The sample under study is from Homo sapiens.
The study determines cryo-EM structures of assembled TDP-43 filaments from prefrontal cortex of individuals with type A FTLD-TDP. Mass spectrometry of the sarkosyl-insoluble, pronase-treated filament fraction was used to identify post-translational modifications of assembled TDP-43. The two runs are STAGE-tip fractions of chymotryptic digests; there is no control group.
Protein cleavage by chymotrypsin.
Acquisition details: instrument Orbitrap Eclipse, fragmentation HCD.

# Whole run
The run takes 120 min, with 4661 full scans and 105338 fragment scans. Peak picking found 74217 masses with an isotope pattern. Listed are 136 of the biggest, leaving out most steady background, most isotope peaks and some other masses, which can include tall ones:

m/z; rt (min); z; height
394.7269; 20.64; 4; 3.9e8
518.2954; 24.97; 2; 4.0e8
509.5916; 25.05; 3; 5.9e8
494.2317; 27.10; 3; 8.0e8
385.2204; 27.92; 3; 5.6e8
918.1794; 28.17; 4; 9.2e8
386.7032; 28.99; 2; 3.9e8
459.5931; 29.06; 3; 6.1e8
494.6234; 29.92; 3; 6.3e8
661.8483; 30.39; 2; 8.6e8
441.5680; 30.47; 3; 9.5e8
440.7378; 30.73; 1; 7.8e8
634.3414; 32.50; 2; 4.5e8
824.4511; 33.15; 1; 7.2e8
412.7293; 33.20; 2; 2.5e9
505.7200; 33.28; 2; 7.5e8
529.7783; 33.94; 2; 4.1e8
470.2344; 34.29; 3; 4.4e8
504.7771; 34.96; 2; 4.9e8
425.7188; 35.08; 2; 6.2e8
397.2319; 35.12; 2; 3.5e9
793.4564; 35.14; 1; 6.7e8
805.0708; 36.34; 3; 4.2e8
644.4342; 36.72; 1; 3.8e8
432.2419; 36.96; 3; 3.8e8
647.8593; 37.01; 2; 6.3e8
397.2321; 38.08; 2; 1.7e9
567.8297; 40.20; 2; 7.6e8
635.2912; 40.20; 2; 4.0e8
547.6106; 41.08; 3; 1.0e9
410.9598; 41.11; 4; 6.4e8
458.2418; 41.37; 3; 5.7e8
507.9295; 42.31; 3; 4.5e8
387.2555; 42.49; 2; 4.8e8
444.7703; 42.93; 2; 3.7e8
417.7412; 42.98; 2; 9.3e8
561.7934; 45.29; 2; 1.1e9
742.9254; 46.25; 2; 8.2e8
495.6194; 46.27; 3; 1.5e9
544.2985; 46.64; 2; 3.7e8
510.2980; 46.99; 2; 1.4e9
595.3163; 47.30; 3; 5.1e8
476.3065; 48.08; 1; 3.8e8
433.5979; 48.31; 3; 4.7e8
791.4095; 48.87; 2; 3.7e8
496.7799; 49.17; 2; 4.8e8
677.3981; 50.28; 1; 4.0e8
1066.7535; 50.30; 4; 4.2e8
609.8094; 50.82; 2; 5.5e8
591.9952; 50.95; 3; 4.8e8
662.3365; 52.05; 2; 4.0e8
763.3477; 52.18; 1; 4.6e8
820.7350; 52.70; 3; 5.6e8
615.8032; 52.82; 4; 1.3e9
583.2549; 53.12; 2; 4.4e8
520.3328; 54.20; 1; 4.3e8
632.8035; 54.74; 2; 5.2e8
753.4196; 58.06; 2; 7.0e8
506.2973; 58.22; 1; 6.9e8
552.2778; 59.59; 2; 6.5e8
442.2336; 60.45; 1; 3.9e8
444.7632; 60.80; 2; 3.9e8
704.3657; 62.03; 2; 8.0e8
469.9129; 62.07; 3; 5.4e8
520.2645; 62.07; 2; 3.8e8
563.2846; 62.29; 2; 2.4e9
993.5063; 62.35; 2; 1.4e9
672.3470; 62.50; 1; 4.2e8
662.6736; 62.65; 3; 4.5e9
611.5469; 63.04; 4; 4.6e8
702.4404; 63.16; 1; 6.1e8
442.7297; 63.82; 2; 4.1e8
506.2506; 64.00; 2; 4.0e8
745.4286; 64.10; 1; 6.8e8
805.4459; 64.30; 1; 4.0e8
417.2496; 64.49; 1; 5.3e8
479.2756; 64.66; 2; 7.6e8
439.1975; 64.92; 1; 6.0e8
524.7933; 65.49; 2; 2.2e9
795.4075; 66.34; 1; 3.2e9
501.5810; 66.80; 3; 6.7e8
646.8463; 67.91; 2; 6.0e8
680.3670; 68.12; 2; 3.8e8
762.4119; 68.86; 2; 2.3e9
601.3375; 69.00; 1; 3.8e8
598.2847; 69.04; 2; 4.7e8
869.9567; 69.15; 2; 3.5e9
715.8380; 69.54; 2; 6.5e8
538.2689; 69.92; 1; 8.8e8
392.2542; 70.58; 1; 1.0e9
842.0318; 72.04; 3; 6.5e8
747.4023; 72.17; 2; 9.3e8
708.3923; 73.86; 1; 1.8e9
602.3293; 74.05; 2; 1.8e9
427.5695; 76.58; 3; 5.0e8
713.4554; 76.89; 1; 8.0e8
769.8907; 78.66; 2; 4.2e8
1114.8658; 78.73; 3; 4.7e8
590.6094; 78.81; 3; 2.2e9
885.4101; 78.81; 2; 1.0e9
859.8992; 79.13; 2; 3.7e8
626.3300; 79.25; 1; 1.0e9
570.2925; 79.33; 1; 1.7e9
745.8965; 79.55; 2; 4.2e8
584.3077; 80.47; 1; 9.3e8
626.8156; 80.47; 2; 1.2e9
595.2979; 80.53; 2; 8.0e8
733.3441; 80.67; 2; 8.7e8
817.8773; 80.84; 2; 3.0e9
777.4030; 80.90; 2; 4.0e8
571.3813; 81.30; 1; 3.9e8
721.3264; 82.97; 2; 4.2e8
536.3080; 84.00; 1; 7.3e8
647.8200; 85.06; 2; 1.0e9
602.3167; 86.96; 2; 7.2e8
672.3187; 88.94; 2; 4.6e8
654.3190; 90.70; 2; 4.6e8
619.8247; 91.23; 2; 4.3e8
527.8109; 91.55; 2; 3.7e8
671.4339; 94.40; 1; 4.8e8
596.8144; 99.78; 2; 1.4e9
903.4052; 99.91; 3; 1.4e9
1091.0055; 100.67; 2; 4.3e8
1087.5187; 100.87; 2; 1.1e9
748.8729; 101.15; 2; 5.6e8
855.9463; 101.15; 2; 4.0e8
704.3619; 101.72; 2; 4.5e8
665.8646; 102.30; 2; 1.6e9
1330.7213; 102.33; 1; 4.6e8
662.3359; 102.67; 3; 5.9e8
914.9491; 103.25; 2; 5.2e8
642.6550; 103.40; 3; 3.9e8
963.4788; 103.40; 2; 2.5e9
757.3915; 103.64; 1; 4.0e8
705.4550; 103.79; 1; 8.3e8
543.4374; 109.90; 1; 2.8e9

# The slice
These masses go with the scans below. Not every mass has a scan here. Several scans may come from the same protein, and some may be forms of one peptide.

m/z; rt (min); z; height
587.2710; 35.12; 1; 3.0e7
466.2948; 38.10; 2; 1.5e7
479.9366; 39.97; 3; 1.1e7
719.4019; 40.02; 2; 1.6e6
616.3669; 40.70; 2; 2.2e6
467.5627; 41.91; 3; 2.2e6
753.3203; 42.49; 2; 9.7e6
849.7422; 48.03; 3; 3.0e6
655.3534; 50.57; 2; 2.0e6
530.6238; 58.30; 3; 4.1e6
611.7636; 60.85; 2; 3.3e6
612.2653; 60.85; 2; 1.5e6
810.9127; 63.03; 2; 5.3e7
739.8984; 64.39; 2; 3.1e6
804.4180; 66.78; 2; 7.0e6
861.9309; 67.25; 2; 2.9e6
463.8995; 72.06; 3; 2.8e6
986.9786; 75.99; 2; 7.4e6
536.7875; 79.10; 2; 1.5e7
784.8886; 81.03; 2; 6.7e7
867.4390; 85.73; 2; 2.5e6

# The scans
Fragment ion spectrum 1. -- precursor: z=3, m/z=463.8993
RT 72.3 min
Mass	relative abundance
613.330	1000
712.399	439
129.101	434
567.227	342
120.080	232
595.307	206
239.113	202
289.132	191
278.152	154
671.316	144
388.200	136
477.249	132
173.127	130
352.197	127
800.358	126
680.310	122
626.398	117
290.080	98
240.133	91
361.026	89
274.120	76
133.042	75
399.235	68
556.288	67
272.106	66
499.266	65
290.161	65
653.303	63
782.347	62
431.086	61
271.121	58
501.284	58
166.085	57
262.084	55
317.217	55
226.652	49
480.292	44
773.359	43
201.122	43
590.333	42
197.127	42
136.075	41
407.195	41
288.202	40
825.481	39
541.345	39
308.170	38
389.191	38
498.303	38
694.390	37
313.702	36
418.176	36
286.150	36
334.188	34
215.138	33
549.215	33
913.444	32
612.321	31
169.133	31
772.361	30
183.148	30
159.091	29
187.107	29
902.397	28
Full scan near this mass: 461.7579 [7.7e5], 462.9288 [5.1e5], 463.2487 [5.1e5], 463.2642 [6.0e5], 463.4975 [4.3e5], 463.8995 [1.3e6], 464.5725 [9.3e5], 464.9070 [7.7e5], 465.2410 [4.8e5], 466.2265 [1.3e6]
Assignment: unassigned

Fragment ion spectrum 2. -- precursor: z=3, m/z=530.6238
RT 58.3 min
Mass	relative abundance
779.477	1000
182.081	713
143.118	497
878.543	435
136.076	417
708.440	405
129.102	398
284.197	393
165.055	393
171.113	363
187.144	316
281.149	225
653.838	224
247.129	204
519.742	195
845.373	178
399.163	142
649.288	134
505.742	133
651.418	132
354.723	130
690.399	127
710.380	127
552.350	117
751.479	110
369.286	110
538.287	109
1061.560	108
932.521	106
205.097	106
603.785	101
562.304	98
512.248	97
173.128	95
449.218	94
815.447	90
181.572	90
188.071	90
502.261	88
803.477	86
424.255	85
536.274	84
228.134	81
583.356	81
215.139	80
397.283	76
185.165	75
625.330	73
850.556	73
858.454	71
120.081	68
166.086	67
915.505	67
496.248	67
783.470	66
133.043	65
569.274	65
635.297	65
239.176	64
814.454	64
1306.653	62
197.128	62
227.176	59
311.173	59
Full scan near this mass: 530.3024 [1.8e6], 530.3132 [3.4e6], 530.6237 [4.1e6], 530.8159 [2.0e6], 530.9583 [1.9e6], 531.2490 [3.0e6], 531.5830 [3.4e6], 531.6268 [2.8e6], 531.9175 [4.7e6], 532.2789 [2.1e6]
Assignment: AVIGSTEELKIGNKM - 99%
From: Septin-6 (SEPTIN6, Q14141)
What each peak is: 143.12 = a2, 171.11 = b2, 284.20 = b3, 449.22 = y4, 562.30 = y5, 625.33 = y11^2, 653.84 = y12^2, 690.40 = y6, 710.38 = y13^2, 803.48 = y7, 915.51 = y8-17, 932.52 = y8, 1061.56 = y9, 1306.65 = y12

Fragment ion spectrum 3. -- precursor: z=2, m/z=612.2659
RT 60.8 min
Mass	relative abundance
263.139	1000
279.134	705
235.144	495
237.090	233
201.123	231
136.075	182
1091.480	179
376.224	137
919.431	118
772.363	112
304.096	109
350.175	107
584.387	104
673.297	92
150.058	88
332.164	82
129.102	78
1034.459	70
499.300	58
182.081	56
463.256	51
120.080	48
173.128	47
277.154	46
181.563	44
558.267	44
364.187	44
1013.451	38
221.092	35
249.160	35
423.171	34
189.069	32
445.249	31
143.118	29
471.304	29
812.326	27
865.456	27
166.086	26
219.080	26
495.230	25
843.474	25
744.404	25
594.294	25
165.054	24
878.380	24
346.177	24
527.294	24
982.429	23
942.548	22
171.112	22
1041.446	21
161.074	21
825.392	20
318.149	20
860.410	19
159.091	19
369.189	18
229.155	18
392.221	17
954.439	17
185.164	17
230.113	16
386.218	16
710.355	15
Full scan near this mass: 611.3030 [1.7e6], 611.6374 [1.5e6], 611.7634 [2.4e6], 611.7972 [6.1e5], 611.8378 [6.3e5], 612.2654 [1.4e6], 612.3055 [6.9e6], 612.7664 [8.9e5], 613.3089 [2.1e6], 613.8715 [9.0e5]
Assignment: MGDFVDRGYY picked at isotope +1 - 99%
From: Serine/threonine-protein phosphatase 6 catalytic subunit (PPP6C, O00743)
What each peak is: 120.08 = imm(F), 136.08 = imm(Y), 161.07 = a2, 182.08 = y1, 189.07 = b2, 304.10 = b3, 558.27 = y4, 673.30 = y5, 772.36 = y6, 878.38 = b8, 919.43 = y7, 1013.45 = a9, 1034.46 = y8, 1041.45 = b9, 1091.48 = y9

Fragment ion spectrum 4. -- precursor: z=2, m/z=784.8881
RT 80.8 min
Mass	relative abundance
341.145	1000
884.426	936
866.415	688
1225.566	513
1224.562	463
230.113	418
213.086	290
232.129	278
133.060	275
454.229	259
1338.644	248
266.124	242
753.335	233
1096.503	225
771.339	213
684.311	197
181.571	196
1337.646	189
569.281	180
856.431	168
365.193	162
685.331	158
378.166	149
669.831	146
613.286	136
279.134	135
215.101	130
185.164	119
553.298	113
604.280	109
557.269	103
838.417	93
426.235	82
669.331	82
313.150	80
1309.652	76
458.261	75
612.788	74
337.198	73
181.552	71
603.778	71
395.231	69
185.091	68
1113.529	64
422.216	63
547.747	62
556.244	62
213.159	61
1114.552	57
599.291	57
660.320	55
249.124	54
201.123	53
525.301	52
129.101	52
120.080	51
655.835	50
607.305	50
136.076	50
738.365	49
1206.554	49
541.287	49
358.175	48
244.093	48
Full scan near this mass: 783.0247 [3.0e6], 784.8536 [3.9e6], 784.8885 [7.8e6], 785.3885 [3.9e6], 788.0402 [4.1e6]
Assignment: AGHVGFDSLPDQLVN - 99%
From: Septin-6 (SEPTIN6, Q14141)
What each peak is: 120.08 = imm(F), 133.06 = y1, 185.09 = internal PD-28, 185.16 = internal LV-28, 201.12 = internal SL, 213.09 = internal PD, 213.16 = internal LV, 215.10 = y2-17, 232.13 = y2, 244.09 = internal DQ, 266.12 = b3, 337.20 = a4, 341.15 = internal PDQ, 365.19 = b4, 422.22 = b5, 454.23 = internal LPDQ, 541.29 = a6, 553.30 = internal PDQLV, 569.28 = b6, 603.78 = b12-18^2, 612.79 = b12^2, 660.32 = b13-18^2, 669.33 = b13^2, 684.31 = b7, 753.34 = b8-18, 771.34 = b8, 856.43 = a9, 866.42 = b9-18, 884.43 = b9, 1096.50 = b11, 1206.55 = b12-18, 1224.56 = b12, 1225.57 = b12 iso1, 1309.65 = a13, 1337.65 = b13, 1338.64 = b13 iso1

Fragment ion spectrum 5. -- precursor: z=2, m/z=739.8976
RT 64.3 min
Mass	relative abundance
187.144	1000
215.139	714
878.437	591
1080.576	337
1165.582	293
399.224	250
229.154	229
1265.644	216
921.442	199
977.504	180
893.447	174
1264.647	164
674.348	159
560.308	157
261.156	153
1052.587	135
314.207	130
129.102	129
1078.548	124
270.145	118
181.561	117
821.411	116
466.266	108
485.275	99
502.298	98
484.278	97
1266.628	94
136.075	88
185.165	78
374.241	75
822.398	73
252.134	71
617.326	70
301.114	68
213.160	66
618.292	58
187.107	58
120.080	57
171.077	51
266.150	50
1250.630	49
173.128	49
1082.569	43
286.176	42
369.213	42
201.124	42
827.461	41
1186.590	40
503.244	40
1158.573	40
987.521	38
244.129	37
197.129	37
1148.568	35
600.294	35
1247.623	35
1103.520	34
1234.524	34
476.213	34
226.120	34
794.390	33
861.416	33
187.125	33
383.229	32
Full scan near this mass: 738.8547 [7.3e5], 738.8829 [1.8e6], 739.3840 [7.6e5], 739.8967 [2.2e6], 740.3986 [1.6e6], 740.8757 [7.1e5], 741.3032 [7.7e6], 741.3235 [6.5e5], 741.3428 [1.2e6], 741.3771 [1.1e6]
Assignment: TIVSTVGFGDQINK - 99%
From: Septin-6 (SEPTIN6, Q14141)
What each peak is: 120.08 = imm(F), 129.10 = y1-18, 173.13 = internal TV-28, 185.17 = internal IV-28, 187.11 = internal VS, 187.14 = a2, 197.13 = b2-18, 201.12 = internal TV, 213.16 = internal IV, 215.14 = b2, 244.13 = y2-17, 261.16 = y2, 301.11 = internal GDQ, 314.21 = b3, 374.24 = y3, 383.23 = b4-18, 484.28 = b5-18, 485.28 = y4-17, 502.30 = y4, 600.29 = y5-17, 617.33 = y5, 674.35 = y6, 821.41 = y7, 861.42 = y8-17, 878.44 = y8, 977.50 = b10, 1078.55 = y10, 1148.57 = y11-17, 1165.58 = y11, 1247.62 = y12-17, 1264.65 = y12, 1265.64 = y12 iso1

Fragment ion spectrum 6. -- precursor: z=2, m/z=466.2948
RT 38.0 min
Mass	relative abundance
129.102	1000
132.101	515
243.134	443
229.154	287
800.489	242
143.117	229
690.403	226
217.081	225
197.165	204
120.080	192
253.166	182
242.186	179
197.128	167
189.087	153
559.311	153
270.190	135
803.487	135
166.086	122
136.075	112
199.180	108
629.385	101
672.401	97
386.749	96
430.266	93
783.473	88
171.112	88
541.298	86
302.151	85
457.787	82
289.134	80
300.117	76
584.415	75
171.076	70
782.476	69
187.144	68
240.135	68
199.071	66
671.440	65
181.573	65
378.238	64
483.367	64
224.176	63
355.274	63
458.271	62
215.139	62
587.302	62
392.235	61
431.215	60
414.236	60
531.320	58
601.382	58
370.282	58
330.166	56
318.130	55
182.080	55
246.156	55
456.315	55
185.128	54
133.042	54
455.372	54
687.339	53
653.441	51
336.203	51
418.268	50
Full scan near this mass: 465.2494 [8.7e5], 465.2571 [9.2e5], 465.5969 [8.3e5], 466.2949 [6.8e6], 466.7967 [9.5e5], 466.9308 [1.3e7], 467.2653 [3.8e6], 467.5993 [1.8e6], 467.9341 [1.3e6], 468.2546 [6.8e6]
Assignment: KIKITSEL - 99%
From: Septin-6 (SEPTIN6, Q14141)
What each peak is: 132.10 = y1, 224.18 = b2-18, 242.19 = b2, 243.13 = y2-18, 300.12 = internal TSE-18, 318.13 = internal TSE, 330.17 = y3-18, 370.28 = b3, 392.24 = b7-17^2, 430.27 = internal KITS, 431.22 = y4-18, 455.37 = a4, 456.32 = internal IKIT, 457.79 = precursor-17^2, 483.37 = b4, 584.42 = b5, 653.44 = b6-18, 671.44 = b6, 672.40 = y6-18, 690.40 = y6, 782.48 = b7-18, 800.49 = b7, 803.49 = y7

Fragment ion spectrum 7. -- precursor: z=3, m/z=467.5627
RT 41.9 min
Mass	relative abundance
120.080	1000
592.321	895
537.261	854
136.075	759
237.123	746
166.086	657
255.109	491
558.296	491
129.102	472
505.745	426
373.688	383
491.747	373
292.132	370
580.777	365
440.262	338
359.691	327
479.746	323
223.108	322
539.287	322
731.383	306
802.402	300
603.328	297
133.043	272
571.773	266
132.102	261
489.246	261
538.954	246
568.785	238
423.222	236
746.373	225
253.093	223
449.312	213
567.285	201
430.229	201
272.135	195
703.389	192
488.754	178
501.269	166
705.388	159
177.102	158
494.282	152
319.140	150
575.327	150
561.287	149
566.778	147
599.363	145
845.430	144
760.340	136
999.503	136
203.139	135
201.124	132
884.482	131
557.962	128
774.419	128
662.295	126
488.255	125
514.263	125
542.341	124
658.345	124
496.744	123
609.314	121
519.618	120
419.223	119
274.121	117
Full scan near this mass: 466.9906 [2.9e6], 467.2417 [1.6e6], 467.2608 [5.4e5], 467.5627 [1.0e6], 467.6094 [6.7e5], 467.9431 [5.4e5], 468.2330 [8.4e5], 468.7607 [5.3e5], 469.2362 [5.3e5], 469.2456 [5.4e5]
Assignment: TYHDSRIHVC[Carbamidomethyl]L - 99%
From: Septin-6 (SEPTIN6, Q14141) (or a close relative)
What each peak is: 132.10 = y1, 133.04 = imm(C(cam)), 136.08 = imm(Y), 237.12 = a2, 274.12 = y2-18, 292.13 = y2, 491.75 = y8-17^2, 494.28 = internal SRIH, 496.74 = b8-18^2, 505.75 = b8^2, 568.79 = y9^2, 760.34 = b6, 884.48 = y7, 999.50 = y8

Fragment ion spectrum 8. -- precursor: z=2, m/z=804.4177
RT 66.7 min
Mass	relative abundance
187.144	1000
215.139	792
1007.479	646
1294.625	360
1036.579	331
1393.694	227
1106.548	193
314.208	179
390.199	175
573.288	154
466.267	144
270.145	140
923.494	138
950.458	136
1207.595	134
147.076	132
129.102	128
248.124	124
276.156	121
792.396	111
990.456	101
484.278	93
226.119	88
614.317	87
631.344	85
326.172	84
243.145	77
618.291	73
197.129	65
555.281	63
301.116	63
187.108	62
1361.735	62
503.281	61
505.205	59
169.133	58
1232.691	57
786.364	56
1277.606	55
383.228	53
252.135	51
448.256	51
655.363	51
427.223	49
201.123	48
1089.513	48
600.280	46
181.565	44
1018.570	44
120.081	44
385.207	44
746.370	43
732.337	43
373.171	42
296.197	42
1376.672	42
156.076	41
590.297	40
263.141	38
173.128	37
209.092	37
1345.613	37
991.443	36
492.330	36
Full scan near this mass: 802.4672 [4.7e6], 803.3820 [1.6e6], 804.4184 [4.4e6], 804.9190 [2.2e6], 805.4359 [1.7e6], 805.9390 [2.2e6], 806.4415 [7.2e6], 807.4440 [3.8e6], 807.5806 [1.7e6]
Against scan 5, the neutral mass is about 129.04 Da heavier. Recurring here: that scan's b2 and b3. Moved by the same mass: that scan's y2 to 390.20 (y3 here), y3 to 503.28 (y4 here), y4 to 631.34 (y5 here), y5 to 746.37 (y6 here), y7 to 950.46 (y8 here).
Assignment: TIVSTVGFGDQINKE - 99%
From: Septin-6 (SEPTIN6, Q14141)
What each peak is: 120.08 = imm(F), 173.13 = internal TV-28, 187.11 = internal VS, 187.14 = a2, 197.13 = b2-18, 201.12 = internal TV, 215.14 = b2, 243.15 = internal NK, 276.16 = y2, 296.20 = b3-18, 301.12 = internal GDQ, 314.21 = b3, 373.17 = y3-17, 383.23 = b4-18, 390.20 = y3, 484.28 = b5-18, 503.28 = y4, 614.32 = y5-17, 631.34 = y5, 746.37 = y6, 786.36 = y7-17, 950.46 = y8, 990.46 = y9-17, 1007.48 = y9, 1089.51 = y10-17, 1106.55 = y10, 1207.60 = y11, 1277.61 = y12-17, 1294.63 = y12, 1376.67 = y13-17, 1393.69 = y13

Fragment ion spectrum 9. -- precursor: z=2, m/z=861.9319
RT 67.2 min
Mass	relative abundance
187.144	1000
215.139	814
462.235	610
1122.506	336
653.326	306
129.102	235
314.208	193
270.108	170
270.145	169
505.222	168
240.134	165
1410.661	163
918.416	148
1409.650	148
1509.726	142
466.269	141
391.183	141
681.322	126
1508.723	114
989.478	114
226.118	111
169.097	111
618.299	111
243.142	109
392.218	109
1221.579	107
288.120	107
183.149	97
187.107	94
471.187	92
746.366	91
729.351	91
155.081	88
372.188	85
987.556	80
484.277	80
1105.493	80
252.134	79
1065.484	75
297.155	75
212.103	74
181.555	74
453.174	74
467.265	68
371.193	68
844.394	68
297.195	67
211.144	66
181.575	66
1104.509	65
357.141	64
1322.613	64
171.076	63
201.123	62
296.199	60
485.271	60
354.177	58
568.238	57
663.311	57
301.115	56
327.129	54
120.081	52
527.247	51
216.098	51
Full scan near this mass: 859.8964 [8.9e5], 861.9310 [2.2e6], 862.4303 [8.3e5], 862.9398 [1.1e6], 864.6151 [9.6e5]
Relative to scan 8, this peptide measures about 115.03 Da heavier. Shared peaks include scan 8's b2 and b3. Shifted by that mass: scan 8's y2 to 391.18 (y3 here), y3 to 505.22 (y4 here), y4 to 618.30 (y5 here), y5 to 746.37 (y6 here), y8 to 1065.48 (y9 here).
Assignment: TIVSTVGFGDQINKED - 99%
From: Septin-6 (SEPTIN6, Q14141)
What each peak is: 120.08 = imm(F), 169.10 = internal VS-18, 187.11 = internal VS, 187.14 = a2, 201.12 = internal TV, 215.14 = b2, 296.20 = b3-18, 301.12 = internal GDQ, 314.21 = b3, 354.18 = internal NKE-18, 372.19 = internal NKE, 391.18 = y3, 484.28 = b5-18, 485.27 = internal INKE, 505.22 = y4, 618.30 = y5, 729.35 = y6-17, 746.37 = y6, 918.42 = y8, 1065.48 = y9, 1104.51 = y10-18, 1105.49 = y10-17, 1122.51 = y10, 1221.58 = y11, 1322.61 = y12, 1409.65 = y13, 1410.66 = y13 iso1, 1508.72 = y14, 1509.73 = y14 iso1

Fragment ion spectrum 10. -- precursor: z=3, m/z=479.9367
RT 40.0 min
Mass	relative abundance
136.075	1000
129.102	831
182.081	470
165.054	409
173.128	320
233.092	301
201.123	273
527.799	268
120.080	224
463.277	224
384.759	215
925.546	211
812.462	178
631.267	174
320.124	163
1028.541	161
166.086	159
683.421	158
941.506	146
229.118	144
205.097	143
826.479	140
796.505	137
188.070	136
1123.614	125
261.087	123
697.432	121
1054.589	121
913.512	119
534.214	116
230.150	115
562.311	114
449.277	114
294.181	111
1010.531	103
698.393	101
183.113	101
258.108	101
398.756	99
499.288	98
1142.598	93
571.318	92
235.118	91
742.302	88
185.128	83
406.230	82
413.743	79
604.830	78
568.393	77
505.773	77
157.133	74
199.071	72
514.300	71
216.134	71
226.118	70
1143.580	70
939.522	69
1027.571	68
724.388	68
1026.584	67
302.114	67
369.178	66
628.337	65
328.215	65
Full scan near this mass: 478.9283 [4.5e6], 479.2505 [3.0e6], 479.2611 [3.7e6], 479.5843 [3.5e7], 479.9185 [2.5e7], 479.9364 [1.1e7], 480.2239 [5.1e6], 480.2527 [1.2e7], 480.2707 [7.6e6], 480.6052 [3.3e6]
Assignment: KADAISKSELTKF - 90%
From: Septin-6 (SEPTIN6, Q14141)
What each peak is: 120.08 = imm(F), 166.09 = y1, 183.11 = b2-17, 294.18 = y2, 369.18 = b4-17, 499.29 = b5, 724.39 = y6, 939.52 = y8

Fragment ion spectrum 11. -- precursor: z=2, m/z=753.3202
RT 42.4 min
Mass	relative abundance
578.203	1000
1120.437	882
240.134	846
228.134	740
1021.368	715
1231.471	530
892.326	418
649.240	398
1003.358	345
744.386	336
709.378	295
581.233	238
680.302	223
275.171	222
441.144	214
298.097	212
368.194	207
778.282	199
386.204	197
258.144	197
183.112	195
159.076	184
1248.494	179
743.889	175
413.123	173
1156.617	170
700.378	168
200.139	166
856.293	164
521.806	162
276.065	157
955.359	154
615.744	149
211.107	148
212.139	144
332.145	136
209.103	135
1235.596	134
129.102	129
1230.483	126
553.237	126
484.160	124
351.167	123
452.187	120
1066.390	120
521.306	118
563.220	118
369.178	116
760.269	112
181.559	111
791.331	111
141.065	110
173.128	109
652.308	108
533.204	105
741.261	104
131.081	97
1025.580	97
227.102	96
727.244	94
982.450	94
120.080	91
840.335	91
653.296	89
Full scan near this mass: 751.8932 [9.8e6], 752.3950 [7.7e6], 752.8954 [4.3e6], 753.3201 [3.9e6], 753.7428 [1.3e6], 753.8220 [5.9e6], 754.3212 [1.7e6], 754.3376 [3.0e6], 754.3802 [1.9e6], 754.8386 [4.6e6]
Assignment: GTVQVENEAHC[Carbamidomethyl]DF - 99%
From: Septin-6 (SEPTIN6, Q14141)
What each peak is: 120.08 = imm(F), 131.08 = a2, 141.07 = b2-18, 159.08 = b2, 200.14 = internal VQ-28, 209.10 = internal AH, 228.13 = internal VQ, 240.13 = b3-18, 258.14 = b3, 276.07 = internal C[Carbamidomethyl]D, 298.10 = internal HC[Carbamidomethyl], 368.19 = b4-18, 369.18 = b4-17, 386.20 = b4, 413.12 = internal HC[Carbamidomethyl]D, 441.14 = y3, 452.19 = internal NEAH, 484.16 = internal AHC[Carbamidomethyl]D, 578.20 = y4, 615.74 = y10-18^2, 649.24 = y5, 760.27 = y6-18, 778.28 = y6, 892.33 = y7, 1003.36 = y8-18, 1021.37 = y8, 1120.44 = y9, 1230.48 = y10-18, 1231.47 = y10-17, 1248.49 = y10

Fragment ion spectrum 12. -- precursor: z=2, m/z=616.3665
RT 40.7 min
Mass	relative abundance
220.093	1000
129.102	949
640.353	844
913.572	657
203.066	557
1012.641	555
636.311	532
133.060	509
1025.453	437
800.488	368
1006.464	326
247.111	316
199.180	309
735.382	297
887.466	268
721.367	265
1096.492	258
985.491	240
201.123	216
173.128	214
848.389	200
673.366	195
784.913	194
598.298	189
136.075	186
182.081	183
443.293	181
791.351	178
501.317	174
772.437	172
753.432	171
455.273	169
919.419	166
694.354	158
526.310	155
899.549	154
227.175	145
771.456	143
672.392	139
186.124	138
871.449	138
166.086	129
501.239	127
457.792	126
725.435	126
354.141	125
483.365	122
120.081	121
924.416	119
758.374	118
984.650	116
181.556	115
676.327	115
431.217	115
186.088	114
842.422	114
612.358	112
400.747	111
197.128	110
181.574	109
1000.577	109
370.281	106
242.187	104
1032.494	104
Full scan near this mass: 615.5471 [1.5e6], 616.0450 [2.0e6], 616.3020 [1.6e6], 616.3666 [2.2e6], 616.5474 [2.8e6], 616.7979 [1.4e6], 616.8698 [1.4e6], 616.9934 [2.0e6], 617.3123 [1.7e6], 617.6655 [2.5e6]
Against scan 6, the neutral mass is about 300.14 Da heavier. Shared peaks include that scan's b2, b3, b4 and b7.
Assignment: KIKITSELVSN - 99%
From: Septin-6 (SEPTIN6, Q14141)
What each peak is: 133.06 = y1, 203.07 = y2-17, 220.09 = y2, 242.19 = b2, 370.28 = b3, 400.75 = b7^2, 483.37 = b4, 800.49 = b7, 913.57 = b8, 984.65 = a9, 1012.64 = b9

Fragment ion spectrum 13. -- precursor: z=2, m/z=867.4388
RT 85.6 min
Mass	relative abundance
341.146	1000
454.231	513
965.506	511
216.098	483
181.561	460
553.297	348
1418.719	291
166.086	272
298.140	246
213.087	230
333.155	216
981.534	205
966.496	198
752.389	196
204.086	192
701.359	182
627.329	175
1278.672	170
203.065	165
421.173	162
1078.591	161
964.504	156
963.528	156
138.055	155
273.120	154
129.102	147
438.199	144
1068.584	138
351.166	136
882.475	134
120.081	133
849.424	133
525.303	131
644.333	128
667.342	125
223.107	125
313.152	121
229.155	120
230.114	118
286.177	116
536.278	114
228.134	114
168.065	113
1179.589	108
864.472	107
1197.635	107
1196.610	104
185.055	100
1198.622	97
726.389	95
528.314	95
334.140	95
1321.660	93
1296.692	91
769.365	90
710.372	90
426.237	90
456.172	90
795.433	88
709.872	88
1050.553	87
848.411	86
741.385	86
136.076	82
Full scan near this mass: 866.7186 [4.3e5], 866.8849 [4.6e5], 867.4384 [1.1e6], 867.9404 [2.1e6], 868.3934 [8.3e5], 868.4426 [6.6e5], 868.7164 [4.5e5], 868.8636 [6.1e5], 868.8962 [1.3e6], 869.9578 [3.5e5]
Assignment: DSLPDQLVNKSVSQGF - 99%
From: Septin-6 (SEPTIN6, Q14141)
What each peak is: 120.08 = imm(F), 166.09 = y1, 185.06 = b2-18, 203.07 = b2, 223.11 = y2, 273.12 = internal SQG, 298.14 = b3-18, 333.16 = y3-18, 334.14 = y3-17, 341.15 = internal PDQ, 351.17 = y3, 421.17 = y4-17, 438.20 = y4, 454.23 = internal LPDQ, 553.30 = internal PDQLV, 667.34 = internal PDQLVN, 701.36 = y13-17^2, 709.87 = y13^2, 710.37 = y13^2 iso1, 752.39 = y7, 769.37 = b7, 848.41 = y8-18, 849.42 = y8-17, 965.51 = y9, 1078.59 = y10, 1179.59 = b11-18, 1197.64 = b11, 1278.67 = b12-18, 1296.69 = b12, 1321.66 = y12, 1418.72 = y13

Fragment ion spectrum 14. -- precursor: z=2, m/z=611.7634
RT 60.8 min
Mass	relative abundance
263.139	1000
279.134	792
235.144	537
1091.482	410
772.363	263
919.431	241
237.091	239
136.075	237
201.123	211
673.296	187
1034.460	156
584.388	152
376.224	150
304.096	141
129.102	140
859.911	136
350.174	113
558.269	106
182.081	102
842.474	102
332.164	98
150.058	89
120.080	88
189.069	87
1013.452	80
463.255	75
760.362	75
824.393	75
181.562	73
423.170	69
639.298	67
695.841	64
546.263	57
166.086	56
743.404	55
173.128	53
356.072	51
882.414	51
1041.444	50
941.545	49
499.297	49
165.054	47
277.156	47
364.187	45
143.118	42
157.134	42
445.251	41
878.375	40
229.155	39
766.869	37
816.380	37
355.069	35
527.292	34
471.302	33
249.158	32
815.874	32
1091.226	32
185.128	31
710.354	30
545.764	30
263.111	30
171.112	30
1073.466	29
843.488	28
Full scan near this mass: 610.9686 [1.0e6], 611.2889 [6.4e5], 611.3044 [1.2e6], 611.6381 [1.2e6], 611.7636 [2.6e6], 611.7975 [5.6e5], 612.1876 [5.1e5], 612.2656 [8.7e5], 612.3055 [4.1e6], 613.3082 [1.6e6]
Assignment: MGDFVDRGYY - 99%
From: Serine/threonine-protein phosphatase 6 catalytic subunit (PPP6C, O00743)
What each peak is: 120.08 = imm(F), 136.08 = imm(Y), 182.08 = y1, 189.07 = b2, 304.10 = b3, 558.27 = y4, 673.30 = y5, 772.36 = y6, 878.38 = b8, 919.43 = y7, 1013.45 = a9, 1034.46 = y8, 1041.44 = b9, 1073.47 = y9-18, 1091.48 = y9

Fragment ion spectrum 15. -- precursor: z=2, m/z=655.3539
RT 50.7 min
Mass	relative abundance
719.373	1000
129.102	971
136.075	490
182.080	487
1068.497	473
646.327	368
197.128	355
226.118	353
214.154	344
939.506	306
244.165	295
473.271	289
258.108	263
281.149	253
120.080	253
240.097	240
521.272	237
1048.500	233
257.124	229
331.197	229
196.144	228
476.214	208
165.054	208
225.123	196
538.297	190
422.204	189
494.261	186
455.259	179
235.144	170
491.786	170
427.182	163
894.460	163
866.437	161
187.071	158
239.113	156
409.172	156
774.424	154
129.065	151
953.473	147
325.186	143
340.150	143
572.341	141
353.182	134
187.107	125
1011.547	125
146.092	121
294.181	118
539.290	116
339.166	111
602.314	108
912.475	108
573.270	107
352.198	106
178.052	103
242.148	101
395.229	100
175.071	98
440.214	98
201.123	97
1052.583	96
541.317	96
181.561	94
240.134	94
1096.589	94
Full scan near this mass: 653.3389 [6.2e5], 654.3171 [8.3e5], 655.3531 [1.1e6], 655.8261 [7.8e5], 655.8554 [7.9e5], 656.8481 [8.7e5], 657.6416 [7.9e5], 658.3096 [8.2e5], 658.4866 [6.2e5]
Assignment: ADAISKSELTKF - 70%
From: Septin-6 (SEPTIN6, Q14141), if the peptide is right
What each peak is: 120.08 = imm(F), 187.07 = b2, 240.10 = b3-18, 258.11 = b3, 294.18 = y2, 353.18 = b4-18, 395.23 = y3, 440.21 = b5-18, 939.51 = y8, 1052.58 = y9

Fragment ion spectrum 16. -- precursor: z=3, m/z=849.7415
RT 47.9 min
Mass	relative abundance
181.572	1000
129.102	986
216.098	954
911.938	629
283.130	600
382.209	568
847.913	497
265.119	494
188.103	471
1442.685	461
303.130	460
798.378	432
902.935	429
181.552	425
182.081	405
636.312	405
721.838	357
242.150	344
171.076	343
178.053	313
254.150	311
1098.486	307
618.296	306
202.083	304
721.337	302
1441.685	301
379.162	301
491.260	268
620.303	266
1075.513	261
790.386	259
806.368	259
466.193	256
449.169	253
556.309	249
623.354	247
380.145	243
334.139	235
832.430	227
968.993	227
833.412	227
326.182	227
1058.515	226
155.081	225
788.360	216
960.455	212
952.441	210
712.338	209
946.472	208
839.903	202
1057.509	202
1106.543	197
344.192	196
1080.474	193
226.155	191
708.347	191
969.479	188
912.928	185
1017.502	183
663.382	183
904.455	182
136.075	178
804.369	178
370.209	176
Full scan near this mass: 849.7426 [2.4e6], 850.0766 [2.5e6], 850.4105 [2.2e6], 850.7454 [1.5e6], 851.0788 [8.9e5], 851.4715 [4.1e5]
Assignment: NTKFEGEPATHTQPGVQLQSNTY - 99%
From: Septin-6 (SEPTIN6, Q14141)
What each peak is: 136.08 = imm(Y), 155.08 = internal PG, 182.08 = y1, 188.10 = a2, 202.08 = internal SN, 216.10 = b2, 242.15 = internal QL, 254.15 = internal PGV, 265.12 = y2-18, 283.13 = y2, 303.13 = internal SNT, 326.18 = b3-18, 334.14 = internal FEG, 344.19 = b3, 370.21 = internal QLQ, 379.16 = y3-18, 380.15 = y3-17, 382.21 = internal QPGV, 466.19 = y4-18, 491.26 = b4, 620.30 = b5, 623.35 = internal PGVQLQ, 636.31 = internal PATHTQ, 712.34 = b13-18^2, 721.34 = b13^2, 721.84 = b13^2 iso1, 788.36 = b7-18, 798.38 = b15^2, 806.37 = b7, 847.91 = b16^2, 902.94 = b17-18^2, 911.94 = b17^2, 1075.51 = b10, 1106.54 = y10

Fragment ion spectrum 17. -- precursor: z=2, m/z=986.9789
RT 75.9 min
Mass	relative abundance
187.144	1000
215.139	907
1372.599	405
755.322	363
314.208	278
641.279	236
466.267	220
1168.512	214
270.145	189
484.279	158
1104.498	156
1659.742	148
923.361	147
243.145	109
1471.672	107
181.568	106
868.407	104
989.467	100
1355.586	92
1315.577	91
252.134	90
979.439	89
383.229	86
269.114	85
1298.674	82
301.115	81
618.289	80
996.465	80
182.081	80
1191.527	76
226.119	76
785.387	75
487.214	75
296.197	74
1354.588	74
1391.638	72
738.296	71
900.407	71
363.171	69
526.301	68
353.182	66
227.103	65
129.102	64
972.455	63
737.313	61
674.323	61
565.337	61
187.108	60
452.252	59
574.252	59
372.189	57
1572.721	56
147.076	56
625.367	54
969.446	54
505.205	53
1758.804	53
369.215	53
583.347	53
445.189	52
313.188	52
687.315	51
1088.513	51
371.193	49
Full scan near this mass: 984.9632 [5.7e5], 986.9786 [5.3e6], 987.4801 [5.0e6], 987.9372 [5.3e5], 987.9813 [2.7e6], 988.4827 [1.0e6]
Relative to scan 9, this peptide measures about 250.09 Da heavier. Shared peaks include that scan's b2 and b3. Moved by the same mass: that scan's y3 to 641.28 (y5 here), y4 to 755.32 (y6 here), y5 to 868.41 (y7 here), y6 to 996.47 (y8 here), y8 to 1168.51 (y10 here).
Assignment: TIVSTVGFGDQINKEDSY - 99%
From: Septin-6 (SEPTIN6, Q14141)
What each peak is: 182.08 = y1, 187.11 = internal VS, 187.14 = a2, 215.14 = b2, 243.15 = internal NK, 269.11 = y2, 296.20 = b3-18, 301.12 = internal GDQ, 314.21 = b3, 372.19 = internal NKE, 383.23 = b4-18, 484.28 = b5-18, 487.21 = internal NKED, 583.35 = b6-18, 641.28 = y5, 737.31 = y6-18, 738.30 = y6-17, 755.32 = y6, 868.41 = y7, 979.44 = y8-17, 996.47 = y8, 1168.51 = y10, 1315.58 = y11, 1354.59 = y12-18, 1355.59 = y12-17, 1372.60 = y12, 1471.67 = y13, 1572.72 = y14, 1659.74 = y15

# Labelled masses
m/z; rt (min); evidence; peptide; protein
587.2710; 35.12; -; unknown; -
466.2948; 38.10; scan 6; KIKITSEL; SEPTIN6
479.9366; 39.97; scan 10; KADAISKSELTKF; SEPTIN6
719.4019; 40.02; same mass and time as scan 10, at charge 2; KADAISKSELTKF; SEPTIN6
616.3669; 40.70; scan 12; KIKITSELVSN; SEPTIN6
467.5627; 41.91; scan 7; TYHDSRIHVC[Carbamidomethyl]L; SEPTIN6 (or a close relative)
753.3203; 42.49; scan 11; GTVQVENEAHC[Carbamidomethyl]DF; SEPTIN6
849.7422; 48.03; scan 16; NTKFEGEPATHTQPGVQLQSNTY; SEPTIN6
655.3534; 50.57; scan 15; ADAISKSELTKF (uncertain); SEPTIN6, if the peptide is right
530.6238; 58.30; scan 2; AVIGSTEELKIGNKM; SEPTIN6
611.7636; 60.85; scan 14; MGDFVDRGYY; PPP6C
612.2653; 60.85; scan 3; MGDFVDRGYY picked at isotope +1; PPP6C
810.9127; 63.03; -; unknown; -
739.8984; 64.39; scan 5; TIVSTVGFGDQINK; SEPTIN6
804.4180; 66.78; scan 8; TIVSTVGFGDQINKE; SEPTIN6
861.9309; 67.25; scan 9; TIVSTVGFGDQINKED; SEPTIN6
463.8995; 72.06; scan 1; unknown; -
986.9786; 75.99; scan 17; TIVSTVGFGDQINKEDSY; SEPTIN6
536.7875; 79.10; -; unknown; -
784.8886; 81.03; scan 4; AGHVGFDSLPDQLVN; SEPTIN6
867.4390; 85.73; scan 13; DSLPDQLVNKSVSQGF; SEPTIN6

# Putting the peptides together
- Scans 2, 4, 5, 6, 7, 8, 9, 10, 11, 12, 13, 16 and 17: 13 peptides of Septin-6 (SEPTIN6, Q14141). These scans cover residues 20-41, 64-86, 98-115, 142-152, 185-208, 236-250 and 259-271 of its 434 residues. 1 of the peptides could also come from a close relative. Scan 15 may belong here too.